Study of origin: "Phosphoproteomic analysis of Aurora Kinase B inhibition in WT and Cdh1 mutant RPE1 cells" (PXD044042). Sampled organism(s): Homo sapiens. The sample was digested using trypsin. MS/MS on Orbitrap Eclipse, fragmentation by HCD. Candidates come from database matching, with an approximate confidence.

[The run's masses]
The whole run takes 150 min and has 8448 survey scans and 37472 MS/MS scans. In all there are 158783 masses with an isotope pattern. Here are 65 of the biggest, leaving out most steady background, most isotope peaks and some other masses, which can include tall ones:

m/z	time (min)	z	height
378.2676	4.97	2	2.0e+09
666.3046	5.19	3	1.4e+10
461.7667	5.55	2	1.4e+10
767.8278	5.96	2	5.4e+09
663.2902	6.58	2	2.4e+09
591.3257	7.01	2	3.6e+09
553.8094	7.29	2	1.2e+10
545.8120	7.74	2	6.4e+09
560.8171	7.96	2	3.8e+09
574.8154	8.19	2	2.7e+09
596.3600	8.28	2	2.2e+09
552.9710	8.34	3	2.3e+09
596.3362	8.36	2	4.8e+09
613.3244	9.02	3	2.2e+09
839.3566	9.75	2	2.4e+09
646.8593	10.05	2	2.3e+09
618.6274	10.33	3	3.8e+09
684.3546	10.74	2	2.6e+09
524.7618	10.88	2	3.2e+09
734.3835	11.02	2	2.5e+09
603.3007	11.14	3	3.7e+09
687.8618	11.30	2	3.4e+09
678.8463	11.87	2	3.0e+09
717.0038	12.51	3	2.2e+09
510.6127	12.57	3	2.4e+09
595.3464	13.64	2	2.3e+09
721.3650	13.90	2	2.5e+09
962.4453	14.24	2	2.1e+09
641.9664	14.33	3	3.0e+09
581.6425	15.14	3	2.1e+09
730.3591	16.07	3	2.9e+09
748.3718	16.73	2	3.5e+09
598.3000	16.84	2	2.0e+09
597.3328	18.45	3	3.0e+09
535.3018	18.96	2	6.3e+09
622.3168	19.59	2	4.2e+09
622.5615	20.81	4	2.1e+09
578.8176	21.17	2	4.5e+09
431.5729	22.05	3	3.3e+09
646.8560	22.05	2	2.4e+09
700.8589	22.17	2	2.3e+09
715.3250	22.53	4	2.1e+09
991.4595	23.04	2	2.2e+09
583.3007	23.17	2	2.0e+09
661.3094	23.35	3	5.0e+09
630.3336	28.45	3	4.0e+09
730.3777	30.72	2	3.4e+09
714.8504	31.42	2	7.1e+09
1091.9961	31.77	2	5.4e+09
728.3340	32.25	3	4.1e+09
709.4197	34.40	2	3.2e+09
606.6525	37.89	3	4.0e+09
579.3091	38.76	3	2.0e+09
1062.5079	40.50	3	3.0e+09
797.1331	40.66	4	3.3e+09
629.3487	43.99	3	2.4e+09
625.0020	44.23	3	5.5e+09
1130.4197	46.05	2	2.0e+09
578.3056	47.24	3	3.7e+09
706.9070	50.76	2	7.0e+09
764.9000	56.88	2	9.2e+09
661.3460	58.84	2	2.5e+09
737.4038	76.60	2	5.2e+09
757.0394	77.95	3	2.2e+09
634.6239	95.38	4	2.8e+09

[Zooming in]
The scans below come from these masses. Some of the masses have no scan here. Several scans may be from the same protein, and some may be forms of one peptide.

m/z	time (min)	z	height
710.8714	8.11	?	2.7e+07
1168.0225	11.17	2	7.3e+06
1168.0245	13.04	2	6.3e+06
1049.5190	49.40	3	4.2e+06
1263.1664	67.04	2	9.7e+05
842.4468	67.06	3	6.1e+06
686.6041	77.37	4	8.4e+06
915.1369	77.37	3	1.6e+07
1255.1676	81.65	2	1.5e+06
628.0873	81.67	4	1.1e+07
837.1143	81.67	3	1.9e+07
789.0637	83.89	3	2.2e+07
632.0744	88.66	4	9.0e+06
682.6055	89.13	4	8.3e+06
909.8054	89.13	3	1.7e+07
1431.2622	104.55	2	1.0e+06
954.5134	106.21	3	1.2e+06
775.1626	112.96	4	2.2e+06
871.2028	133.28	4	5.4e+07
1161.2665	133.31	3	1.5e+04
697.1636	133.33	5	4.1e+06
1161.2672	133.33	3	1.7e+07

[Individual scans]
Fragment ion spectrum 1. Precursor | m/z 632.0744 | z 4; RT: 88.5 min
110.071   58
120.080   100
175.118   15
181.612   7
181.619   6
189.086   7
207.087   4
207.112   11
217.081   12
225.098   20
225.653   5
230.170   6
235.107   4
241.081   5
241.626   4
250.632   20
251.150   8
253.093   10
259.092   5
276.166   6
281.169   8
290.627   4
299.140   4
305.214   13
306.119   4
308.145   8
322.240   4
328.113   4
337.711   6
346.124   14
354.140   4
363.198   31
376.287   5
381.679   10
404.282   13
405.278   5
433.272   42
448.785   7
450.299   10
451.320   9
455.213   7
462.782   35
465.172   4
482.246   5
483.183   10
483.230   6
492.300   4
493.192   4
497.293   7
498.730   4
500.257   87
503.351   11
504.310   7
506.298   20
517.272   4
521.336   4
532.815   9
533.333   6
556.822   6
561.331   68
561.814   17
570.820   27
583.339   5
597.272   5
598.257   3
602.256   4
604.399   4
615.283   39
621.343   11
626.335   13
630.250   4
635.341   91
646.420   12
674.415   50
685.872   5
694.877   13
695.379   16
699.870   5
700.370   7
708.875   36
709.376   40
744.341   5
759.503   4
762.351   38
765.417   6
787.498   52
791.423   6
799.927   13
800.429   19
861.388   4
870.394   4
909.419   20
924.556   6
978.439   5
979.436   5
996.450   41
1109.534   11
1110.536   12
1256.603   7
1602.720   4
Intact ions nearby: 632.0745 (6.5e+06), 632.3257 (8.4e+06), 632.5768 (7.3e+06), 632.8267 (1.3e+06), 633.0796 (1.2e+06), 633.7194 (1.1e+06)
Annotated peaks:
- 175.118: y_1+ +R
- 276.166: y_2+ +T
- 363.198: y_3+ +S
- 500.257: y_4+ +H
- 250.632: y_4++
- 615.283: y_5+ +D
- 308.145: y_5++
- 762.351: y_6+ +F
- 381.679: y_6++
- 909.419: y_7+ +F
- 455.213: y_7++
- 996.450: y_8+ +S
- 498.730: y_8++
- 1109.534: y_9+ +L
- 1256.603: y_10+ +F
- 433.272: b_1+ +[+304.2071]-Q
- 561.331: b_2+ +Q
- 674.415: b_3+ +I
- 787.498: b_4+ +L
- 924.556: b_5+ +H
- 462.782: b_5++
- 506.298: b_6++ +S
- 570.820: b_7++ +E
- 635.341: b_8++ +E
- 708.875: b_9++ +F
- 765.417: b_10++ +L
- 482.246: y_4-H2O+
- 483.230: y_4-NH3+
- 241.626: y_4-H2O++
- 597.272: y_5-H2O+
- 598.257: y_5-NH3+
- 299.140: y_5-H2O++
- 744.341: y_6-H2O+
- 978.439: y_8-H2O+
- 861.388: y_14-NH3++
- 497.293: b_6-H2O++
- 561.814: b_7-H2O++
- 626.335: b_8-H2O++
- 699.870: b_9-H2O++
- 799.927: b_11-H2O++
- 405.278: a_1+
- 533.333: a_2+
- 646.420: a_3+
- 759.503: a_4+
- 189.086: int. ST
- 207.087: int. HS-H2O
- 207.112: int. SF-CO
- 217.081: int. SE
- 225.098: int. HS
- 235.107: int. SF
- 241.081: int. EE-H2O
- 251.150: int. LH
- 253.093: int. DH
- 259.092: int. EE
- 328.113: int. SEE-H2O
- 346.124: int. SEE
- 354.140: int. HSE
- 483.183: int. HSEE
- 493.192: int. SEEF
- 110.071: imm. H
- 120.080: imm. F
- 305.214: intact tag
- 700.370: b_9-H2O++ 13C
- 709.376: b_9++ 13C
- 800.429: b_11-H2O++ 13C
- 979.436: y_8-H2O+ 13C
- 1110.536: y_9+ 13C
Hits:
  [+304.2071]-QQILHSEEFLSFFDHSTR (99%)

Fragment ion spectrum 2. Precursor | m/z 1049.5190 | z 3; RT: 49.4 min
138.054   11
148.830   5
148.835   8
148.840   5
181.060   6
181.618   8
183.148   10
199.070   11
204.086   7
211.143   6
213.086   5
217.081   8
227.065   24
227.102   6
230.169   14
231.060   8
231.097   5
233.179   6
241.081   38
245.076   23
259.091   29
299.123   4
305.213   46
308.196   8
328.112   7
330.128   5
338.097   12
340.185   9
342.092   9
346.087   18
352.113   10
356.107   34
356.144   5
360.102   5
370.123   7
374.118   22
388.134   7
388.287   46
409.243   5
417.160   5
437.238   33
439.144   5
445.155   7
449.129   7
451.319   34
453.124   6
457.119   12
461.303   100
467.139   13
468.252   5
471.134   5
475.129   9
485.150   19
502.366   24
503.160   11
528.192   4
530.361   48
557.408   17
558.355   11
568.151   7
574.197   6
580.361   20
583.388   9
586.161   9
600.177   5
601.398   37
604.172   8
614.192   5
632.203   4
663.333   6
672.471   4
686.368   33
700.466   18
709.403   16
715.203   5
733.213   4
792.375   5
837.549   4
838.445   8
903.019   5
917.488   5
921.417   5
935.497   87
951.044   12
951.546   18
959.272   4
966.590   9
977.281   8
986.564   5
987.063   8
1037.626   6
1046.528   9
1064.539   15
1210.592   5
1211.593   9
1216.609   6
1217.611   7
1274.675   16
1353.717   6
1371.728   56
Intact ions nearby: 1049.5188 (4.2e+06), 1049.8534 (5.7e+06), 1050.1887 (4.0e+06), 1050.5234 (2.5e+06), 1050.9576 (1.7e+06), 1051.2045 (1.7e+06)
Annotated peaks:
- 451.319: y_1+ +K[+304.2071]
- 580.361: y_2+ +E
- 709.403: y_3+ +E
- 838.445: y_4+ +E
- 935.497: y_5+ +P
- 468.252: y_5++
- 1064.539: y_6+ +E
- 1274.675: y_8+ +PI
- 1371.728: y_9+ +P
- 686.368: y_9++
- 951.044: y_11++ +PK[+304.2071]
- 986.564: y_12++ +A
- 245.076: b_2+ +ED
- 374.118: b_3+ +E
- 503.160: b_4+ +E
- 632.203: b_5+ +E
- 977.281: b_8+ +DDD
- 917.488: y_5-H2O+
- 1046.528: y_6-H2O+
- 1353.717: y_9-H2O+
- 227.065: b_2-H2O+
- 356.107: b_3-H2O+
- 485.150: b_4-H2O+
- 614.192: b_5-H2O+
- 959.272: b_8-H2O+
- 217.081: a_2+
- 308.196: int. PPI
- 330.128: int. DDV
- 340.185: int. PIE
- 342.092: int. EDD-H2O
- 346.087: int. DDD
- 356.144: int. EPE
- 360.102: int. EDD
- 370.123: int. EEE-H2O
- 388.134: int. EEE
- 437.238: int. PPIE
- 445.155: int. DDDV
- 475.129: int. EDDD
- 601.398: int. APK[+304.2071]
- 663.333: int. PPIEPE
- 700.466: int. VAPK[+304.2071]
- 837.549: int. PK[+304.2071]PPI
- 966.590: int. PK[+304.2071]PPIE
- 305.213: intact tag
- 951.546: y_11++ 13C
- 987.063: y_12++ 13C
Hits:
  EDEEEDDDVVAPK[+304.2071]PPIEPEEEK[+304.2071] (99%)

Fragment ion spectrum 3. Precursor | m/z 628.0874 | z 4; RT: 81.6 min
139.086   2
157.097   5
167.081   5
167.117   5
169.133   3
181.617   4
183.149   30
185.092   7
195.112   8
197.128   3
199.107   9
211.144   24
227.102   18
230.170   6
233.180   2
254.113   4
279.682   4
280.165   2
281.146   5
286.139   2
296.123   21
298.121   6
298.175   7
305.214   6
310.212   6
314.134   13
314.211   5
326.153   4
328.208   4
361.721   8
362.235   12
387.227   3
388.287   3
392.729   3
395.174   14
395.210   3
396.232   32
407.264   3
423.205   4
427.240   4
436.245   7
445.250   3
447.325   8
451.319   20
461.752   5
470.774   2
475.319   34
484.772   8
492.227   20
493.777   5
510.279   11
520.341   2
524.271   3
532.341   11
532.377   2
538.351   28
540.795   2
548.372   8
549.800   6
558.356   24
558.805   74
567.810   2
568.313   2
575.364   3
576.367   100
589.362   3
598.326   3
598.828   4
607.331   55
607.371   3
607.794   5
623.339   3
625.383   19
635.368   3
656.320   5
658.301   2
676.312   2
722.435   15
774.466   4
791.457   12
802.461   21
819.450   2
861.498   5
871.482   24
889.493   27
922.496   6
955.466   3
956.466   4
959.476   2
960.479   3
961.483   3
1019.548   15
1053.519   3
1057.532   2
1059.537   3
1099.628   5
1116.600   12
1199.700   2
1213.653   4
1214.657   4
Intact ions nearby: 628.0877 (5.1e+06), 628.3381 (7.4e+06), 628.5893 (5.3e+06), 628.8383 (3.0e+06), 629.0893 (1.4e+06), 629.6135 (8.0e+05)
Annotated peaks:
- 451.319: y_1+ +K[+304.2071]
- 538.351: y_2+ +S
- 625.383: y_3+ +S
- 722.435: y_4+ +P
- 361.721: y_4++
- 607.794: y_8++
- 656.320: y_9++ +P
- 362.235: b_1+ +[+304.2071]-G
- 475.319: b_2+ +L
- 576.367: b_3+ +T
- 802.461: b_5+ +PE
- 889.493: b_6+ +S
- 1099.628: b_8+ +PI
- 520.341: y_2-H2O+
- 607.371: y_3-H2O+
- 791.457: y_5-H3PO4+
- 396.232: y_5-H3PO4++
- 922.496: y_6-H3PO4+
- 461.752: y_6-H3PO4++
- 1019.548: y_7-H3PO4+
- 510.279: y_7-H3PO4++
- 1116.600: y_8-H3PO4+
- 558.805: y_8-H3PO4++
- 1213.653: y_9-H3PO4+
- 607.331: y_9-H3PO4++
- 558.356: b_3-H2O+
- 871.482: b_6-H2O+
- 447.325: a_2+
- 548.372: a_3+
- 774.466: a_5+
- 861.498: a_6+
- 157.097: int. SP-CO
- 167.081: int. SP-H2O
- 167.117: int. PP-CO
- 169.133: int. VP-CO
- 183.149: int. PI-CO
- 185.092: int. SP
- 195.112: int. PP
- 197.128: int. VP
- 199.107: int. TP
- 211.144: int. PI
- 227.102: int. PE
- 280.165: int. SPI-H2O
- 296.123: int. PES-H2O
- 298.175: int. SPI
- 310.212: int. PIV
- 314.134: int. PES
- 326.153: int. PPM
- 407.264: int. PIVP
- 423.205: int. PPPM
- 524.271: int. PESPI
- 623.339: int. PESPIV
- 305.214: intact tag
- 1214.657: y_9-H3PO4+ 13C
Hits:
  [+304.2071]-GLTPESPIVPPPMS[+79.9663]PSSK[+304.2071] (99%)

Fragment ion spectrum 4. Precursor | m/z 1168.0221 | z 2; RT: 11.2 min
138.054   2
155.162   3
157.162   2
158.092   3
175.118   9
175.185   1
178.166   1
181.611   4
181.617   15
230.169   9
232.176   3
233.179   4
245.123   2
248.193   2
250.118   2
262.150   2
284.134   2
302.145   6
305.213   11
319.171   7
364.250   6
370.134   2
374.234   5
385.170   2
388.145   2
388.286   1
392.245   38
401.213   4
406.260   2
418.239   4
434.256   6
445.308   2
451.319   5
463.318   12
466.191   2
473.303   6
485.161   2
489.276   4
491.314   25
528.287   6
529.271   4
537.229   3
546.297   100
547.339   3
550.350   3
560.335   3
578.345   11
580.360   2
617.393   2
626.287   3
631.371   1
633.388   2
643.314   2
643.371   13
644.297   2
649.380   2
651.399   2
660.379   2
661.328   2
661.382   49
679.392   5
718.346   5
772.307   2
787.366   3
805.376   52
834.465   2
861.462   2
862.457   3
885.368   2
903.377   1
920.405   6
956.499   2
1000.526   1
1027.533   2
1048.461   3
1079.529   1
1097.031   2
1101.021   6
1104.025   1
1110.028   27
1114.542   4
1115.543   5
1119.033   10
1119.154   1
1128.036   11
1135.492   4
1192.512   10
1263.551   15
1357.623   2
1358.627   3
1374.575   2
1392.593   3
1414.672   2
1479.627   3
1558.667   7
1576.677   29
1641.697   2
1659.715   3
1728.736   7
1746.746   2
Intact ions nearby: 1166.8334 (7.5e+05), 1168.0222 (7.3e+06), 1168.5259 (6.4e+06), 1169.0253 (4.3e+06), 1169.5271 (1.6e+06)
Annotated peaks:
- 175.118: y_1+ +R
- 262.150: y_2+ +S
- 319.171: y_3+ +G
- 418.239: y_4+ +V
- 489.276: y_5+ +A
- 546.297: y_6+ +G
- 661.328: y_7+ +D
- 718.346: y_8+ +G
- 805.376: y_9+ +S
- 920.405: y_10+ +D
- 1048.461: y_11+ +Q
- 1135.492: y_12+ +S
- 1192.512: y_13+ +G
- 1263.551: y_14+ +A
- 1392.593: y_15+ +E
- 1479.627: y_16+ +S
- 1576.677: y_17+ +P
- 392.245: b_1+ +[+304.2071]-S
- 491.314: b_2+ +V
- 578.345: b_3+ +S
- 158.092: y_1-NH3+
- 245.123: y_2-NH3+
- 302.145: y_3-NH3+
- 401.213: y_4-NH3+
- 528.287: y_6-H2O+
- 529.271: y_6-NH3+
- 643.314: y_7-H2O+
- 644.297: y_7-NH3+
- 787.366: y_9-H2O+
- 903.377: y_10-NH3+
- 1374.575: y_15-H2O+
- 1558.667: y_17-H2O+
- 1659.715: y_18-H3PO4+
- 1746.746: y_19-H3PO4+
- 473.303: b_2-H2O+
- 560.335: b_3-H2O+
- 661.382: b_4-H3PO4+
- 364.250: a_1+
- 463.318: a_2+
- 550.350: a_3+
- 1119.033: prec-H3PO4++
- 385.170: int. PSEA
- 388.145: int. GSQD
- 305.213: intact tag
Hits:
  [+304.2071]-SVST[+79.9663]PSEAGSQDSGDGAVGSR (95%)

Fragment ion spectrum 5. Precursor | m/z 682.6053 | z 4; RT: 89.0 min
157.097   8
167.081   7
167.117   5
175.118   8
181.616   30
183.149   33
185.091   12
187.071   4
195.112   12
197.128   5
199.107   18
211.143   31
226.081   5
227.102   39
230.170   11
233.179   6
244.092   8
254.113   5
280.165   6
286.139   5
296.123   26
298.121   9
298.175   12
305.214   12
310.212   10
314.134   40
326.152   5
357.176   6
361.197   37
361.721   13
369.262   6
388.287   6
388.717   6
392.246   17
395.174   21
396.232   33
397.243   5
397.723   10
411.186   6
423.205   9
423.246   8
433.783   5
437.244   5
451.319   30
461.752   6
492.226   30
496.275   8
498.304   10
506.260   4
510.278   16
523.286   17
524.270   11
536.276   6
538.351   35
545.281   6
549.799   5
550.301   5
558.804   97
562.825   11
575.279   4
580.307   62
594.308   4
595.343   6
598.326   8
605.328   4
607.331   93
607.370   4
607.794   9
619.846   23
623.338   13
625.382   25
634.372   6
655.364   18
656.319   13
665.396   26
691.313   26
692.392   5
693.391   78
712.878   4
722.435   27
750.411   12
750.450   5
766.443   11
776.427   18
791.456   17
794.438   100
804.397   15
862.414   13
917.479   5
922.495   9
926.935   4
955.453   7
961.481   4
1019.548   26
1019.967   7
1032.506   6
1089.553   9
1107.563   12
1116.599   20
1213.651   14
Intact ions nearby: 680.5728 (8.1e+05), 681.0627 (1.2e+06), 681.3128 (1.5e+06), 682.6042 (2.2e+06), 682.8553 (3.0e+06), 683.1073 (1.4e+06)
Against scan 3, the neutral mass is about 218.07 Da heavier. Shared peaks include scan 3's y_1+, y_2+, y_3+, y_4+, y_4++, y_8++ and y_9++. Moved by the same mass: that scan's b_1+ to 580.307 (b_3+ here), b_2+ to 693.391 (b_4+ here), b_3+ to 794.438 (b_5+ here), b_6+ to 1107.563 (b_8+ here).
Annotated peaks:
- 451.319: y_1+ +K[+304.2071]
- 538.351: y_2+ +S
- 625.382: y_3+ +S
- 722.435: y_4+ +P
- 361.721: y_4++
- 607.794: y_8++
- 656.319: y_9++ +P
- 392.246: b_1+ +[+304.2071]-S
- 523.286: b_2+ +M
- 580.307: b_3+ +G
- 693.391: b_4+ +L
- 794.438: b_5+ +T
- 1107.563: b_8+ +PES
- 607.370: y_3-H2O+
- 791.456: y_5-H3PO4+
- 396.232: y_5-H3PO4++
- 922.495: y_6-H3PO4+
- 461.752: y_6-H3PO4++
- 1019.548: y_7-H3PO4+
- 510.278: y_7-H3PO4++
- 1116.599: y_8-H3PO4+
- 558.804: y_8-H3PO4++
- 1213.651: y_9-H3PO4+
- 607.331: y_9-H3PO4++
- 776.427: b_5-H2O+
- 1089.553: b_8-H2O+
- 665.396: a_4+
- 766.443: a_5+
- 157.097: int. SP-CO
- 167.081: int. SP-H2O
- 167.117: int. PP-CO
- 183.149: int. PI-CO
- 185.091: int. SP
- 195.112: int. PP
- 197.128: int. VP
- 199.107: int. TP
- 211.143: int. PI
- 227.102: int. PE
- 280.165: int. SPI-H2O
- 296.123: int. PES-H2O
- 298.175: int. SPI
- 310.212: int. PIV
- 314.134: int. PES
- 326.152: int. PPM
- 397.243: int. SPIV
- 411.186: int. PESP
- 423.205: int. PPPM
- 524.270: int. PESPI
- 623.338: int. PESPIV
- 305.214: intact tag
Hits:
  [+304.2071]-SMGLTPESPIVPPPMS[+79.9663]PSSK[+304.2071] (99%)

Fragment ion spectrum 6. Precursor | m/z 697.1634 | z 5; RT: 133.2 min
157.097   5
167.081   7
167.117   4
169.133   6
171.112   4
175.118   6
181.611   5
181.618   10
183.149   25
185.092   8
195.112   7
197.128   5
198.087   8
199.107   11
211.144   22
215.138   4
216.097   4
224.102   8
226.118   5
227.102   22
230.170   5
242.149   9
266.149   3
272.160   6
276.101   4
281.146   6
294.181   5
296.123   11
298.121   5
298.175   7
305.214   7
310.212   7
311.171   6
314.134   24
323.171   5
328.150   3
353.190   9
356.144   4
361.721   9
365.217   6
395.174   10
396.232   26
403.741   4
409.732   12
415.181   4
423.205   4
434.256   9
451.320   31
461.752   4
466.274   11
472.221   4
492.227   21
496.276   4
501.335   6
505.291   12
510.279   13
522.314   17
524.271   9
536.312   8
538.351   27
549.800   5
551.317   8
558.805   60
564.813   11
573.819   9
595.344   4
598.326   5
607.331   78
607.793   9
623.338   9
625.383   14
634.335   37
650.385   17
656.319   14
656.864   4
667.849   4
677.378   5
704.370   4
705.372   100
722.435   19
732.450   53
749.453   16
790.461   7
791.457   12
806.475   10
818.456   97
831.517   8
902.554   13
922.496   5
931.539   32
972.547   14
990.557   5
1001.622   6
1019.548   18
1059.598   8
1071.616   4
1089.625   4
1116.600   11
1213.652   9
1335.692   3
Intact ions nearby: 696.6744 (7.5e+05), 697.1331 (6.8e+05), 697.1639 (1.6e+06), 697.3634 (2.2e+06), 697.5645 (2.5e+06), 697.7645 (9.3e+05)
Compared with scan 5, this peptide measures about 754.39 Da heavier. Recurring here: scan 5's y_1+, y_2+, y_3+, y_4+, y_4++, y_8++ and y_9++.
Annotated peaks:
- 451.320: y_1+ +K[+304.2071]
- 538.351: y_2+ +S
- 625.383: y_3+ +S
- 722.435: y_4+ +P
- 361.721: y_4++
- 607.793: y_8++
- 656.319: y_9++ +P
- 434.256: b_1+ +[+304.2071]-E
- 505.291: b_2+ +A
- 634.335: b_3+ +E
- 705.372: b_4+ +A
- 818.456: b_5+ +L
- 931.539: b_6+ +L
- 1059.598: b_7+ +Q
- 791.457: y_5-H3PO4+
- 396.232: y_5-H3PO4++
- 922.496: y_6-H3PO4+
- 461.752: y_6-H3PO4++
- 1019.548: y_7-H3PO4+
- 510.279: y_7-H3PO4++
- 1116.600: y_8-H3PO4+
- 558.805: y_8-H3PO4++
- 1213.652: y_9-H3PO4+
- 607.331: y_9-H3PO4++
- 656.864: y_10-H3PO4++
- 677.378: a_4+
- 790.461: a_5+
- 157.097: int. SP-CO
- 167.081: int. SP-H2O
- 167.117: int. PP-CO
- 169.133: int. VP-CO
- 171.112: int. GL
- 183.149: int. PI-CO
- 185.092: int. SP
- 195.112: int. PP
- 197.128: int. VP
- 198.087: int. QS-H2O
- 199.107: int. TP
- 211.144: int. PI
- 215.138: int. LT
- 216.097: int. QS
- 227.102: int. PE
- 242.149: int. LQ
- 272.160: int. GLT
- 276.101: int. SMG
- 294.181: int. VPP
- 296.123: int. PES-H2O
- 298.175: int. SPI
- 310.212: int. PIV
- 314.134: int. PES
- 328.150: int. TPE
- 415.181: int. TPES
- 423.205: int. PPPM
- 524.271: int. PESPI
- 623.338: int. PESPIV
- 305.214: intact tag
Hits:
  [+304.2071]-EAEALLQSMGLTPESPIVPPPMS[+79.9663]PSSK[+304.2071] (99%)

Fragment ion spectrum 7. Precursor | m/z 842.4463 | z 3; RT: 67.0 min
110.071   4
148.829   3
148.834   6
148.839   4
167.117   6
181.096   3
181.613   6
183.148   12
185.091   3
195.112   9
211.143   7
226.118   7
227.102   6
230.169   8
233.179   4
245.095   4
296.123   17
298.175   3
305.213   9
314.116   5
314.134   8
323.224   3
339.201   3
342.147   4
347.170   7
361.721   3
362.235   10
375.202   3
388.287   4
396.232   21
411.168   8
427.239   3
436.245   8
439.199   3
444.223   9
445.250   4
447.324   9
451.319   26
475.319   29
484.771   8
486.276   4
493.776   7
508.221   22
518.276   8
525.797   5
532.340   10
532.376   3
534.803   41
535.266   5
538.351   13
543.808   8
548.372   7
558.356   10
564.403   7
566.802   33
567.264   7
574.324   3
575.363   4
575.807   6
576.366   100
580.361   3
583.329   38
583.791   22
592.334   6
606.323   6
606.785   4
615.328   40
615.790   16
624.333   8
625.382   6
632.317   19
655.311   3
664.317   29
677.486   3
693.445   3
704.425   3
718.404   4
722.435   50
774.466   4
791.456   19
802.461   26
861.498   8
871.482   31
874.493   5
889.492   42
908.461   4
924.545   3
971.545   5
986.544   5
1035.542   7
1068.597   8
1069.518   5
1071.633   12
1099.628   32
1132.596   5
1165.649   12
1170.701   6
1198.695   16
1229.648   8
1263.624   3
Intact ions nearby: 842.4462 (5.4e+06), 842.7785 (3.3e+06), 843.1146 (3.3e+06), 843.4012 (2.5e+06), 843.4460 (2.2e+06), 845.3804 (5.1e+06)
Against scan 3, the neutral mass is about 16.00 Da heavier. Shared peaks include that scan's b_5+, b_6+, b_8+, y_1+, y_2+, y_3+, y_4+ and y_4++. Shifted by that mass, divided by the ion's charge: that scan's y_8++ to 615.790, y_9++ to 664.317.
Annotated peaks:
- 451.319: y_1+ +K[+304.2071]
- 538.351: y_2+ +S
- 625.382: y_3+ +S
- 722.435: y_4+ +P
- 361.721: y_4++
- 567.264: y_7++ +PM[+15.9949]S[+79.9663]
- 615.790: y_8++ +P
- 664.317: y_9++ +P
- 362.235: b_1+ +[+304.2071]-G
- 475.319: b_2+ +L
- 576.366: b_3+ +T
- 802.461: b_5+ +PE
- 889.492: b_6+ +S
- 986.544: b_7+ +P
- 1099.628: b_8+ +I
- 1198.695: b_9+ +V
- 704.425: y_4-H2O+
- 791.456: y_5-H3PO4+
- 396.232: y_5-H3PO4++
- 1035.542: y_7-H3PO4+
- 1069.518: y_7-CH4SO+
- 518.276: y_7-H3PO4++
- 535.266: y_7-CH4SO++
- 1132.596: y_8-H3PO4+
- 566.802: y_8-H3PO4++
- 583.791: y_8-CH4SO++
- 606.785: y_8-H2O++
- 1229.648: y_9-H3PO4+
- 1263.624: y_9-CH4SO+
- 615.328: y_9-H3PO4++
- 632.317: y_9-CH4SO++
- 655.311: y_9-H2O++
- 558.356: b_3-H2O+
- 871.482: b_6-H2O+
- 447.324: a_2+
- 548.372: a_3+
- 774.466: a_5+
- 861.498: a_6+
- 1071.633: a_8+
- 1170.701: a_9+
- 167.117: int. PP-CO
- 183.148: int. PI-CO
- 185.091: int. SP
- 195.112: int. PP
- 211.143: int. PI
- 227.102: int. PE
- 245.095: int. PM[+15.9949]
- 296.123: int. PES-H2O
- 298.175: int. SPI
- 314.134: int. PES
- 342.147: int. PPM[+15.9949]
- 439.199: int. PPPM[+15.9949]
- 305.213: intact tag
Hits:
  [+304.2071]-GLTPESPIVPPPM[+15.9949]S[+79.9663]PSSK[+304.2071] (99%)

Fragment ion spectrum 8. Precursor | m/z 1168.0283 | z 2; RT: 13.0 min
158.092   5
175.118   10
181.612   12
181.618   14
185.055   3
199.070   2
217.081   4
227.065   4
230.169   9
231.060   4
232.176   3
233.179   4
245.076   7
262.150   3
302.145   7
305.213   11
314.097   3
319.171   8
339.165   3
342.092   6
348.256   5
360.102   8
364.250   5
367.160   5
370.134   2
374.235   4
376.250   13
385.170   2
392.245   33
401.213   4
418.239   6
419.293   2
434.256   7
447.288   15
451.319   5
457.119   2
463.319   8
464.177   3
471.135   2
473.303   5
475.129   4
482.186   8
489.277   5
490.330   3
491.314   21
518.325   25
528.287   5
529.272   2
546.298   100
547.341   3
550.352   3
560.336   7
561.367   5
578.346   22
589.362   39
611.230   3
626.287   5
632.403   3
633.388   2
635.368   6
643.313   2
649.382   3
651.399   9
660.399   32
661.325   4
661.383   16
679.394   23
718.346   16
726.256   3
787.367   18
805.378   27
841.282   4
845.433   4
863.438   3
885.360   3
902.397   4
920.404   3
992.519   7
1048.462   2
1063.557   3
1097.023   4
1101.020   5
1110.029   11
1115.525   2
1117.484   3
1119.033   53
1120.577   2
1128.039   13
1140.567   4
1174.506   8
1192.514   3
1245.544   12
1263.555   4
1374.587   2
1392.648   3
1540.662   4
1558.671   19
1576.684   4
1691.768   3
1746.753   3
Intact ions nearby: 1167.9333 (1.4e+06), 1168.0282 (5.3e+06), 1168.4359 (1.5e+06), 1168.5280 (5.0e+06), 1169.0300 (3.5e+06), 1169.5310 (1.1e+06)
Same precursor as scan 4, but 2 min later. A modification may sit on another residue here, which would move the fragments between the two sites. Recurring here: scan 4's y_4+, y_5+, y_6+, y_7+, y_8+, y_9+, y_10+ and y_11+.
Annotated peaks:
- 175.118: y_1+ +R
- 262.150: y_2+ +S
- 319.171: y_3+ +G
- 418.239: y_4+ +V
- 489.277: y_5+ +A
- 546.298: y_6+ +G
- 661.325: y_7+ +D
- 718.346: y_8+ +G
- 805.378: y_9+ +S
- 920.404: y_10+ +D
- 1048.462: y_11+ +Q
- 392.245: b_1+ +[+304.2071]-S
- 491.314: b_2+ +V
- 578.346: b_3+ +S
- 679.394: b_4+ +T
- 992.519: b_7+ +PSE
- 1063.557: b_8+ +A
- 1120.577: b_9+ +G
- 158.092: y_1-NH3+
- 302.145: y_3-NH3+
- 401.213: y_4-NH3+
- 528.287: y_6-H2O+
- 529.272: y_6-NH3+
- 643.313: y_7-H2O+
- 787.367: y_9-H2O+
- 902.397: y_10-H2O+
- 1117.484: y_12-H3PO4+
- 1174.506: y_13-H3PO4+
- 1245.544: y_14-H3PO4+
- 1374.587: y_15-H3PO4+
- 1558.671: y_17-H3PO4+
- 1746.753: y_19-H3PO4+
- 473.303: b_2-H2O+
- 560.336: b_3-H2O+
- 661.383: b_4-H2O+
- 1691.768: b_15-H3PO4+
- 364.250: a_1+
- 463.319: a_2+
- 550.352: a_3+
- 651.399: a_4+
- 1119.033: prec-H3PO4++
- 199.070: int. SE-H2O
- 217.081: int. SE
- 385.170: int. PSEA
- 305.213: intact tag
Hits:
  [+304.2071]-SVSTPSEAGS[+79.9663]QDSGDGAVGSR (98%)

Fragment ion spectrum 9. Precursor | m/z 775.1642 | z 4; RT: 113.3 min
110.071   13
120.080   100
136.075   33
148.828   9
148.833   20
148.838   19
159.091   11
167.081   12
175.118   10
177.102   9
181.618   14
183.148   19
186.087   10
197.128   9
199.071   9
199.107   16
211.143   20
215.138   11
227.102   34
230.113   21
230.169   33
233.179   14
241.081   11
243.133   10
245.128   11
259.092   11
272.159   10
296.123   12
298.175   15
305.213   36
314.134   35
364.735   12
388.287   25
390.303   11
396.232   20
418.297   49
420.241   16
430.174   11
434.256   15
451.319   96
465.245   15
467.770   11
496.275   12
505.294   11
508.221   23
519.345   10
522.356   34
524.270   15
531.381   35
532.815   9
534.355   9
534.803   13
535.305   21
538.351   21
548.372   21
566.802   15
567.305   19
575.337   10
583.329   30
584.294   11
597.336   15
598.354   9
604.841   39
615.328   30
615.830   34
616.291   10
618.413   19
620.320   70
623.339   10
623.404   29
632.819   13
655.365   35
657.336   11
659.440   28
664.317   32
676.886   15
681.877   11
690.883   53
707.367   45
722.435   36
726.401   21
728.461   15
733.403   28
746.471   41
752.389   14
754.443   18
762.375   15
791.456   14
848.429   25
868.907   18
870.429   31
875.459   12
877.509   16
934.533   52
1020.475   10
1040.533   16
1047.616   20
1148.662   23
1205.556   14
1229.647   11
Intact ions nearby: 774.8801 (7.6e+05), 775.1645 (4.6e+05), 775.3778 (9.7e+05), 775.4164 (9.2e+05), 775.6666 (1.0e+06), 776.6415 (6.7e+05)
Relative to scan 7, this peptide measures about 572.31 Da heavier. The peaks in common include scan 7's y_1+, y_2+, y_4+ and y_9++. Shifted by that mass: that scan's b_1+ to 934.533 (b_6+ here), b_2+ to 1047.616 (b_7+ here), b_3+ to 1148.662 (b_8+ here).
Annotated peaks:
- 451.319: y_1+ +K[+304.2071]
- 538.351: y_2+ +S
- 722.435: y_4+ +PS
- 664.317: y_9++
- 418.297: b_1+ +[+304.2071]-L
- 531.381: b_2+ +L
- 659.440: b_3+ +Q
- 746.471: b_4+ +S
- 877.509: b_5+ +M
- 934.533: b_6+ +G
- 1047.616: b_7+ +L
- 1148.662: b_8+ +T
- 791.456: y_5-H3PO4+
- 396.232: y_5-H3PO4++
- 566.802: y_8-H3PO4++
- 1229.647: y_9-H3PO4+
- 615.328: y_9-H3PO4++
- 728.461: b_4-H2O+
- 390.303: a_1+
- 272.159: int. GLT
- 296.123: int. PES-H2O
- 298.175: int. SPI
- 314.134: int. PES
- 524.270: int. PESPI
- 623.339: int. PESPIV
- 305.213: intact tag
- 567.305: y_8-H3PO4++ 13C
- 615.830: y_9-H3PO4++ 13C
Hits:
  [+304.2071]-LLQSMGLTPESPIVPPPM[+15.9949]S[+79.9663]PSSK[+304.2071] (99%)

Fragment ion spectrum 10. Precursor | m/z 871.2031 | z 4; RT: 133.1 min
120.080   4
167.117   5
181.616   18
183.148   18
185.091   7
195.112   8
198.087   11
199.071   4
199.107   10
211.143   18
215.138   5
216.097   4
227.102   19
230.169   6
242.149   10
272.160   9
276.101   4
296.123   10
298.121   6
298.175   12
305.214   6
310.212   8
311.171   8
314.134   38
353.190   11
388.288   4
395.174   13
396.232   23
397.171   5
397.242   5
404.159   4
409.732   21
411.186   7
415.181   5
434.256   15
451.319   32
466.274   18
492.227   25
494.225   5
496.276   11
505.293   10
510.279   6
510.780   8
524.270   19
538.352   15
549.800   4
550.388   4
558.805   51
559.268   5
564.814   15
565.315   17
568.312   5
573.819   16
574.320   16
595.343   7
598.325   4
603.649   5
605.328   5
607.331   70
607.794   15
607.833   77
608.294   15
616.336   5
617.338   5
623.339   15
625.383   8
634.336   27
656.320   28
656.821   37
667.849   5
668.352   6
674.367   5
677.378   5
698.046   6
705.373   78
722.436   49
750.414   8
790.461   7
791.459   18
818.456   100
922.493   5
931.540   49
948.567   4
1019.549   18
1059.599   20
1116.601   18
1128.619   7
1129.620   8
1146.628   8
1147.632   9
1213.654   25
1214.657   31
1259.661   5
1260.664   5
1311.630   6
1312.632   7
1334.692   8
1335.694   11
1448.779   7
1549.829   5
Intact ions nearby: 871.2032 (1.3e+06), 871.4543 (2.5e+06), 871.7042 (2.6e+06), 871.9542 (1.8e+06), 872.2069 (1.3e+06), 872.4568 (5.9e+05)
The same neutral mass as scan 6, in a different charge state and at about the same time. Recurring here: scan 6's b_6+, b_7+, y_1+, y_2+, y_3+, y_4+, y_8++ and y_9++.
Annotated peaks:
- 451.319: y_1+ +K[+304.2071]
- 538.352: y_2+ +S
- 625.383: y_3+ +S
- 722.436: y_4+ +P
- 559.268: y_7++ +PMS[+79.9663]
- 607.794: y_8++ +P
- 1311.630: y_9+ +P
- 656.320: y_9++
- 434.256: b_1+ +[+304.2071]-E
- 505.293: b_2+ +A
- 634.336: b_3+ +E
- 705.373: b_4+ +A
- 818.456: b_5+ +L
- 931.540: b_6+ +L
- 1059.599: b_7+ +Q
- 1146.628: b_8+ +S
- 1334.692: b_10+ +MG
- 791.459: y_5-H3PO4+
- 396.232: y_5-H3PO4++
- 922.493: y_6-H3PO4+
- 1019.549: y_7-H3PO4+
- 510.279: y_7-H3PO4++
- 1116.601: y_8-H3PO4+
- 558.805: y_8-H3PO4++
- 1213.654: y_9-H3PO4+
- 607.331: y_9-H3PO4++
- 1128.619: b_8-H2O+
- 1259.661: b_9-H2O+
- 677.378: a_4+
- 790.461: a_5+
- 167.117: int. PP-CO
- 183.148: int. PI-CO
- 185.091: int. SP
- 195.112: int. PP
- 198.087: int. QS-H2O
- 199.107: int. TP
- 211.143: int. PI
- 215.138: int. LT
- 216.097: int. QS
- 227.102: int. PE
- 242.149: int. LQ
- 272.160: int. GLT
- 276.101: int. SMG
- 296.123: int. PES-H2O
- 298.175: int. SPI
- 310.212: int. PIV
- 314.134: int. PES
- 397.242: int. SPIV
- 404.159: int. QSMG
- 411.186: int. PESP
- 415.181: int. TPES
- 524.270: int. PESPI
- 623.339: int. PESPIV
- 305.214: intact tag
- 607.833: y_9-H3PO4++ 13C
- 608.294: y_8++ 13C
- 656.821: y_9++ 13C
- 1129.620: b_8-H2O+ 13C
- 1147.632: b_8+ 13C
- 1214.657: y_9-H3PO4+ 13C
- 1260.664: b_9-H2O+ 13C
- 1312.632: y_9+ 13C
- 1335.694: b_10+ 13C
Hits:
  [+304.2071]-EAEALLQSMGLTPESPIVPPPMS[+79.9663]PSSK[+304.2071] (99%)

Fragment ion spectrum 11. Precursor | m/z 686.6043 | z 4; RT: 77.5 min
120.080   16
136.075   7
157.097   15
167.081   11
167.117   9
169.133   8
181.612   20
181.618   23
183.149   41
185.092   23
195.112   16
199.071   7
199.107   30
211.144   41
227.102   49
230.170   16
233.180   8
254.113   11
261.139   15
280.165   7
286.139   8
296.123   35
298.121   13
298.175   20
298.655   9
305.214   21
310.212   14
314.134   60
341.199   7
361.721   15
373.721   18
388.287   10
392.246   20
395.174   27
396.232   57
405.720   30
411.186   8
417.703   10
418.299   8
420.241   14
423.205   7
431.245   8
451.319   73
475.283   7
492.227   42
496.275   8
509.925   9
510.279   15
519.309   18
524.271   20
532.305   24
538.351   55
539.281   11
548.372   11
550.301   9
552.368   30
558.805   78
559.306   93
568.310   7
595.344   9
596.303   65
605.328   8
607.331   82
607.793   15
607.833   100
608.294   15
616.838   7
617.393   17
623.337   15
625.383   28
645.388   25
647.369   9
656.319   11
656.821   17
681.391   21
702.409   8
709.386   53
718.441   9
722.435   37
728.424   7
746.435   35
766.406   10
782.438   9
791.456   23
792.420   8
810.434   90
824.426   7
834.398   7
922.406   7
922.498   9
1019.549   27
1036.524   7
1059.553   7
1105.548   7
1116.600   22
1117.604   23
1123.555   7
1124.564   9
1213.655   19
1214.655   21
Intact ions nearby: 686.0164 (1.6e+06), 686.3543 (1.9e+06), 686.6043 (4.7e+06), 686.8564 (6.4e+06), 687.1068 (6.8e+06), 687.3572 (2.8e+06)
Compared with scan 5, the neutral mass is about 16.00 Da heavier. The peaks in common include scan 5's b_1+, y_1+, y_2+, y_3+, y_4+, y_4++, y_8++ and y_9++. Shifted by that mass: that scan's b_2+ to 539.281, b_3+ to 596.303, b_4+ to 709.386, b_5+ to 810.434, b_8+ to 1123.555.
Annotated peaks:
- 451.319: y_1+ +K[+304.2071]
- 538.351: y_2+ +S
- 625.383: y_3+ +S
- 722.435: y_4+ +P
- 361.721: y_4++
- 607.793: y_8++
- 656.319: y_9++ +P
- 392.246: b_1+ +[+304.2071]-S
- 539.281: b_2+ +M[+15.9949]
- 596.303: b_3+ +G
- 709.386: b_4+ +L
- 810.434: b_5+ +T
- 1036.524: b_7+ +PE
- 1123.555: b_8+ +S
- 791.456: y_5-H3PO4+
- 396.232: y_5-H3PO4++
- 922.498: y_6-H3PO4+
- 1019.549: y_7-H3PO4+
- 510.279: y_7-H3PO4++
- 1116.600: y_8-H3PO4+
- 558.805: y_8-H3PO4++
- 1213.655: y_9-H3PO4+
- 607.331: y_9-H3PO4++
- 475.283: b_2-CH4SO+
- 532.305: b_3-CH4SO+
- 645.388: b_4-CH4SO+
- 746.435: b_5-CH4SO+
- 792.420: b_5-H2O+
- 1105.548: b_8-H2O+
- 568.310: a_3+
- 681.391: a_4+
- 782.438: a_5+
- 280.165: int. SPI-H2O
- 296.123: int. PES-H2O
- 298.175: int. SPI
- 310.212: int. PIV
- 314.134: int. PES
- 411.186: int. PESP
- 423.205: int. PPPM
- 524.271: int. PESPI
- 623.337: int. PESPIV
- 305.214: intact tag
- 559.306: y_8-H3PO4++ 13C
- 607.833: y_9-H3PO4++ 13C
- 608.294: y_8++ 13C
- 656.821: y_9++ 13C
- 1117.604: y_8-H3PO4+ 13C
- 1124.564: b_8+ 13C
- 1214.655: y_9-H3PO4+ 13C
Hits:
  [+304.2071]-SM[+15.9949]GLTPESPIVPPPMS[+79.9663]PSSK[+304.2071] (99%)

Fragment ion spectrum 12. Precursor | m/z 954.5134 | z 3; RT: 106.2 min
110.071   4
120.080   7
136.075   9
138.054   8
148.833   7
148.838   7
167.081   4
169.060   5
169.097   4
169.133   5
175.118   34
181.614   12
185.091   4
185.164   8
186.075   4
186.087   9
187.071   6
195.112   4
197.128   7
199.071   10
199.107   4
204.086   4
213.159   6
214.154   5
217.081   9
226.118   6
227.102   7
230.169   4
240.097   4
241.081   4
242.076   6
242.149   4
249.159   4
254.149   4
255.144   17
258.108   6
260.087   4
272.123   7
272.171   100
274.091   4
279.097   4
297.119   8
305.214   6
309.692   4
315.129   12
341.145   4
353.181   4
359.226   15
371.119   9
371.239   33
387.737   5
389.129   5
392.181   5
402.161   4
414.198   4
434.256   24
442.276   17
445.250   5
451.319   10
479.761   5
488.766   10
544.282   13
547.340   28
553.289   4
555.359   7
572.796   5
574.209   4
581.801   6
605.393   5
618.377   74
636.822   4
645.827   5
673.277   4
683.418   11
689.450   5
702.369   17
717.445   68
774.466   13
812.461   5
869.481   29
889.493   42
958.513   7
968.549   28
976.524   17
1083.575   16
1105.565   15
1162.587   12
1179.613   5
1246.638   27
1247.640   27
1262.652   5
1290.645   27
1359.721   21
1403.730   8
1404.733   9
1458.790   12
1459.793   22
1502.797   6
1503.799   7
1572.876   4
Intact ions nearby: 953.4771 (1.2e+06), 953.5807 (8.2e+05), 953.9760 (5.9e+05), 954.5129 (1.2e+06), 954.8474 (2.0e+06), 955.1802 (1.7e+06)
Annotated peaks:
- 175.118: y_1+ +R
- 272.171: y_2+ +P
- 371.239: y_3+ +V
- 442.276: y_4+ +A
- 555.359: y_5+ +I
- 683.418: y_6+ +Q
- 812.461: y_7+ +E
- 869.481: y_8+ +G
- 968.549: y_9+ +V
- 1083.575: y_10+ +D
- 1246.638: y_11+ +Y
- 1359.721: y_12+ +I
- 1458.790: y_13+ +V
- 434.256: b_1+ +[+304.2071]-E
- 547.340: b_2+ +I
- 618.377: b_3+ +A
- 717.445: b_4+ +V
- 774.466: b_5+ +G
- 889.493: b_6+ +D
- 976.524: b_7+ +S
- 1105.565: b_8+ +E
- 1162.587: b_9+ +G
- 1290.645: b_10+ +Q
- 1403.730: b_11+ +I
- 1502.797: b_12+ +V
- 255.144: y_2-NH3+
- 958.513: b_7-H2O+
- 689.450: a_4+
- 1262.652: a_10+
- 169.060: int. EG-H2O
- 169.133: int. VP-CO
- 185.164: int. IV-CO
- 186.087: int. GQ
- 187.071: int. EG
- 197.128: int. VP
- 199.071: int. SE-H2O
- 213.159: int. IV
- 214.154: int. QI-CO
- 217.081: int. SE
- 240.097: int. EQ-H2O
- 242.076: int. GDS-H2O
- 242.149: int. QI
- 258.108: int. EQ
- 260.087: int. GDS
- 272.123: int. VGD
- 279.097: int. YD
- 297.119: int. EGQ-H2O
- 315.129: int. EGQ
- 389.129: int. GDSE
- 392.181: int. IYD
- 402.161: int. SEGQ
- 414.198: int. VGEQ
- 136.075: imm. Y
- 305.214: intact tag
- 1247.640: y_11+ 13C
- 1404.733: b_11+ 13C
- 1503.799: b_12+ 13C
Hits:
  [+304.2071]-EIAVGDSEGQIVIYDVGEQIAVPR (99%)

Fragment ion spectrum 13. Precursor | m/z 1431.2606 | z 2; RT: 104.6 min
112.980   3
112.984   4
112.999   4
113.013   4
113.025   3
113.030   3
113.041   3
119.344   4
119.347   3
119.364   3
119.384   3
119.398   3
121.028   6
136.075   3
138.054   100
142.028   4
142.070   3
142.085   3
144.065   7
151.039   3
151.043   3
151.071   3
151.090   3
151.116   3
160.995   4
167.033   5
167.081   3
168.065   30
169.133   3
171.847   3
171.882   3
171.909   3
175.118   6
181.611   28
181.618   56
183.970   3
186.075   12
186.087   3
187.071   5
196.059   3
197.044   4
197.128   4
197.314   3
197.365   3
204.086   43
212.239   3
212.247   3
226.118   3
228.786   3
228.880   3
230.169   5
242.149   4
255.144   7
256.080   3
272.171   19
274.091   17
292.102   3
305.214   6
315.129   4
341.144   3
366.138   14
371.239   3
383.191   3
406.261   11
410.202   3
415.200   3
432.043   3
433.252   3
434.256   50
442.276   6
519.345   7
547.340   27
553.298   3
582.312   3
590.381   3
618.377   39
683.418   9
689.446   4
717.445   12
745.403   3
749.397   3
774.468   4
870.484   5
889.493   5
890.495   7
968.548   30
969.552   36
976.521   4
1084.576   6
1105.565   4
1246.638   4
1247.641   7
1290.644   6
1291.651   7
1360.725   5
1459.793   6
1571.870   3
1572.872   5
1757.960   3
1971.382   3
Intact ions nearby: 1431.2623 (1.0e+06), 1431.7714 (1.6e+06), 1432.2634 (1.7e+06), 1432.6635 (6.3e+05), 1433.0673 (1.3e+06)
The same neutral mass as scan 12, at another charge, but 2 min earlier. The peaks in common include scan 12's b_10+, y_1+, y_2+, y_3+, y_4+, y_6+, y_9+ and y_11+.
Annotated peaks:
- 175.118: y_1+ +R
- 272.171: y_2+ +P
- 371.239: y_3+ +V
- 442.276: y_4+ +A
- 683.418: y_6+ +QI
- 968.548: y_9+ +VGE
- 1246.638: y_11+ +YD
- 1571.870: y_14+ +IVI
- 434.256: b_1+ +[+304.2071]-E
- 547.340: b_2+ +I
- 618.377: b_3+ +A
- 717.445: b_4+ +V
- 774.468: b_5+ +G
- 889.493: b_6+ +D
- 976.521: b_7+ +S
- 1105.565: b_8+ +E
- 1290.644: b_10+ +GQ
- 255.144: y_2-NH3+
- 406.261: a_1+
- 519.345: a_2+
- 590.381: a_3+
- 689.446: a_4+
- 315.129: int. EGQ
- 136.075: imm. Y
- 305.214: intact tag
- 969.552: y_9+ 13C
- 1291.651: b_10+ 13C
- 1572.872: y_14+ 13C
Hits:
  [+304.2071]-EIAVGDSEGQIVIYDVGEQIAVPR (99%)

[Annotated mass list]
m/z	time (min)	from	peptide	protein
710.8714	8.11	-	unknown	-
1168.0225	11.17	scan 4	[+304.2071]-SVST[+79.9663]PSEAGSQDSGDGAVGSR	DYNC1I2 (or a close relative)
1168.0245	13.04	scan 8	[+304.2071]-SVSTPSEAGS[+79.9663]QDSGDGAVGSR	DYNC1I2 (or a close relative)
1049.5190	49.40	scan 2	EDEEEDDDVVAPK[+304.2071]PPIEPEEEK[+304.2071]	DYNC1I2 (or a close relative)
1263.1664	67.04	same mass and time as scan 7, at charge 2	[+304.2071]-GLTPESPIVPPPM[+15.9949]S[+79.9663]PSSK[+304.2071]	DYNC1I2
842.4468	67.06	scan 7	[+304.2071]-GLTPESPIVPPPM[+15.9949]S[+79.9663]PSSK[+304.2071]	DYNC1I2
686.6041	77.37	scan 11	[+304.2071]-SM[+15.9949]GLTPESPIVPPPMS[+79.9663]PSSK[+304.2071]	DYNC1I2
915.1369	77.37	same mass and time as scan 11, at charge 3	[+304.2071]-SM[+15.9949]GLTPESPIVPPPMS[+79.9663]PSSK[+304.2071]	DYNC1I2
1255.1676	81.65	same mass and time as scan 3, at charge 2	[+304.2071]-GLTPESPIVPPPMS[+79.9663]PSSK[+304.2071]	DYNC1I2
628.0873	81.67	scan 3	[+304.2071]-GLTPESPIVPPPMS[+79.9663]PSSK[+304.2071]	DYNC1I2
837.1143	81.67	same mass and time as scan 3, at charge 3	[+304.2071]-GLTPESPIVPPPMS[+79.9663]PSSK[+304.2071]	DYNC1I2
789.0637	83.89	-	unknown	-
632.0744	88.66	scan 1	[+304.2071]-QQILHSEEFLSFFDHSTR	DYNC1I2 (or a close relative)
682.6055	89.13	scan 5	[+304.2071]-SMGLTPESPIVPPPMS[+79.9663]PSSK[+304.2071]	DYNC1I2
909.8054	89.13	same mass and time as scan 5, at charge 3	[+304.2071]-SMGLTPESPIVPPPMS[+79.9663]PSSK[+304.2071]	DYNC1I2
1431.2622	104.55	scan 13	[+304.2071]-EIAVGDSEGQIVIYDVGEQIAVPR	DYNC1I2 (or a close relative)
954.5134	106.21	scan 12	[+304.2071]-EIAVGDSEGQIVIYDVGEQIAVPR	DYNC1I2 (or a close relative)
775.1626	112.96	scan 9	[+304.2071]-LLQSMGLTPESPIVPPPM[+15.9949]S[+79.9663]PSSK[+304.2071]	DYNC1I2
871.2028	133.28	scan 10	[+304.2071]-EAEALLQSMGLTPESPIVPPPMS[+79.9663]PSSK[+304.2071]	DYNC1I2
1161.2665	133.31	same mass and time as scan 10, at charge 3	[+304.2071]-EAEALLQSMGLTPESPIVPPPMS[+79.9663]PSSK[+304.2071]	DYNC1I2
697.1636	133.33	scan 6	[+304.2071]-EAEALLQSMGLTPESPIVPPPMS[+79.9663]PSSK[+304.2071]	DYNC1I2
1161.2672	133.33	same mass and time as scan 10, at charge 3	[+304.2071]-EAEALLQSMGLTPESPIVPPPMS[+79.9663]PSSK[+304.2071]	DYNC1I2

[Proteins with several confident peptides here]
- Scans 1, 2, 3, 4, 5, 6, 7, 8, 9, 10, 11, 12 and 13: 8 peptides of Isoform 2B of Cytoplasmic dynein 1 intermediate chain 2 (DYNC1I2, Q13409-2). These scans cover residues 59-106, 164-185, 208-225 and 578-601 of its 632 residues. 4 of the peptides could also come from a close relative.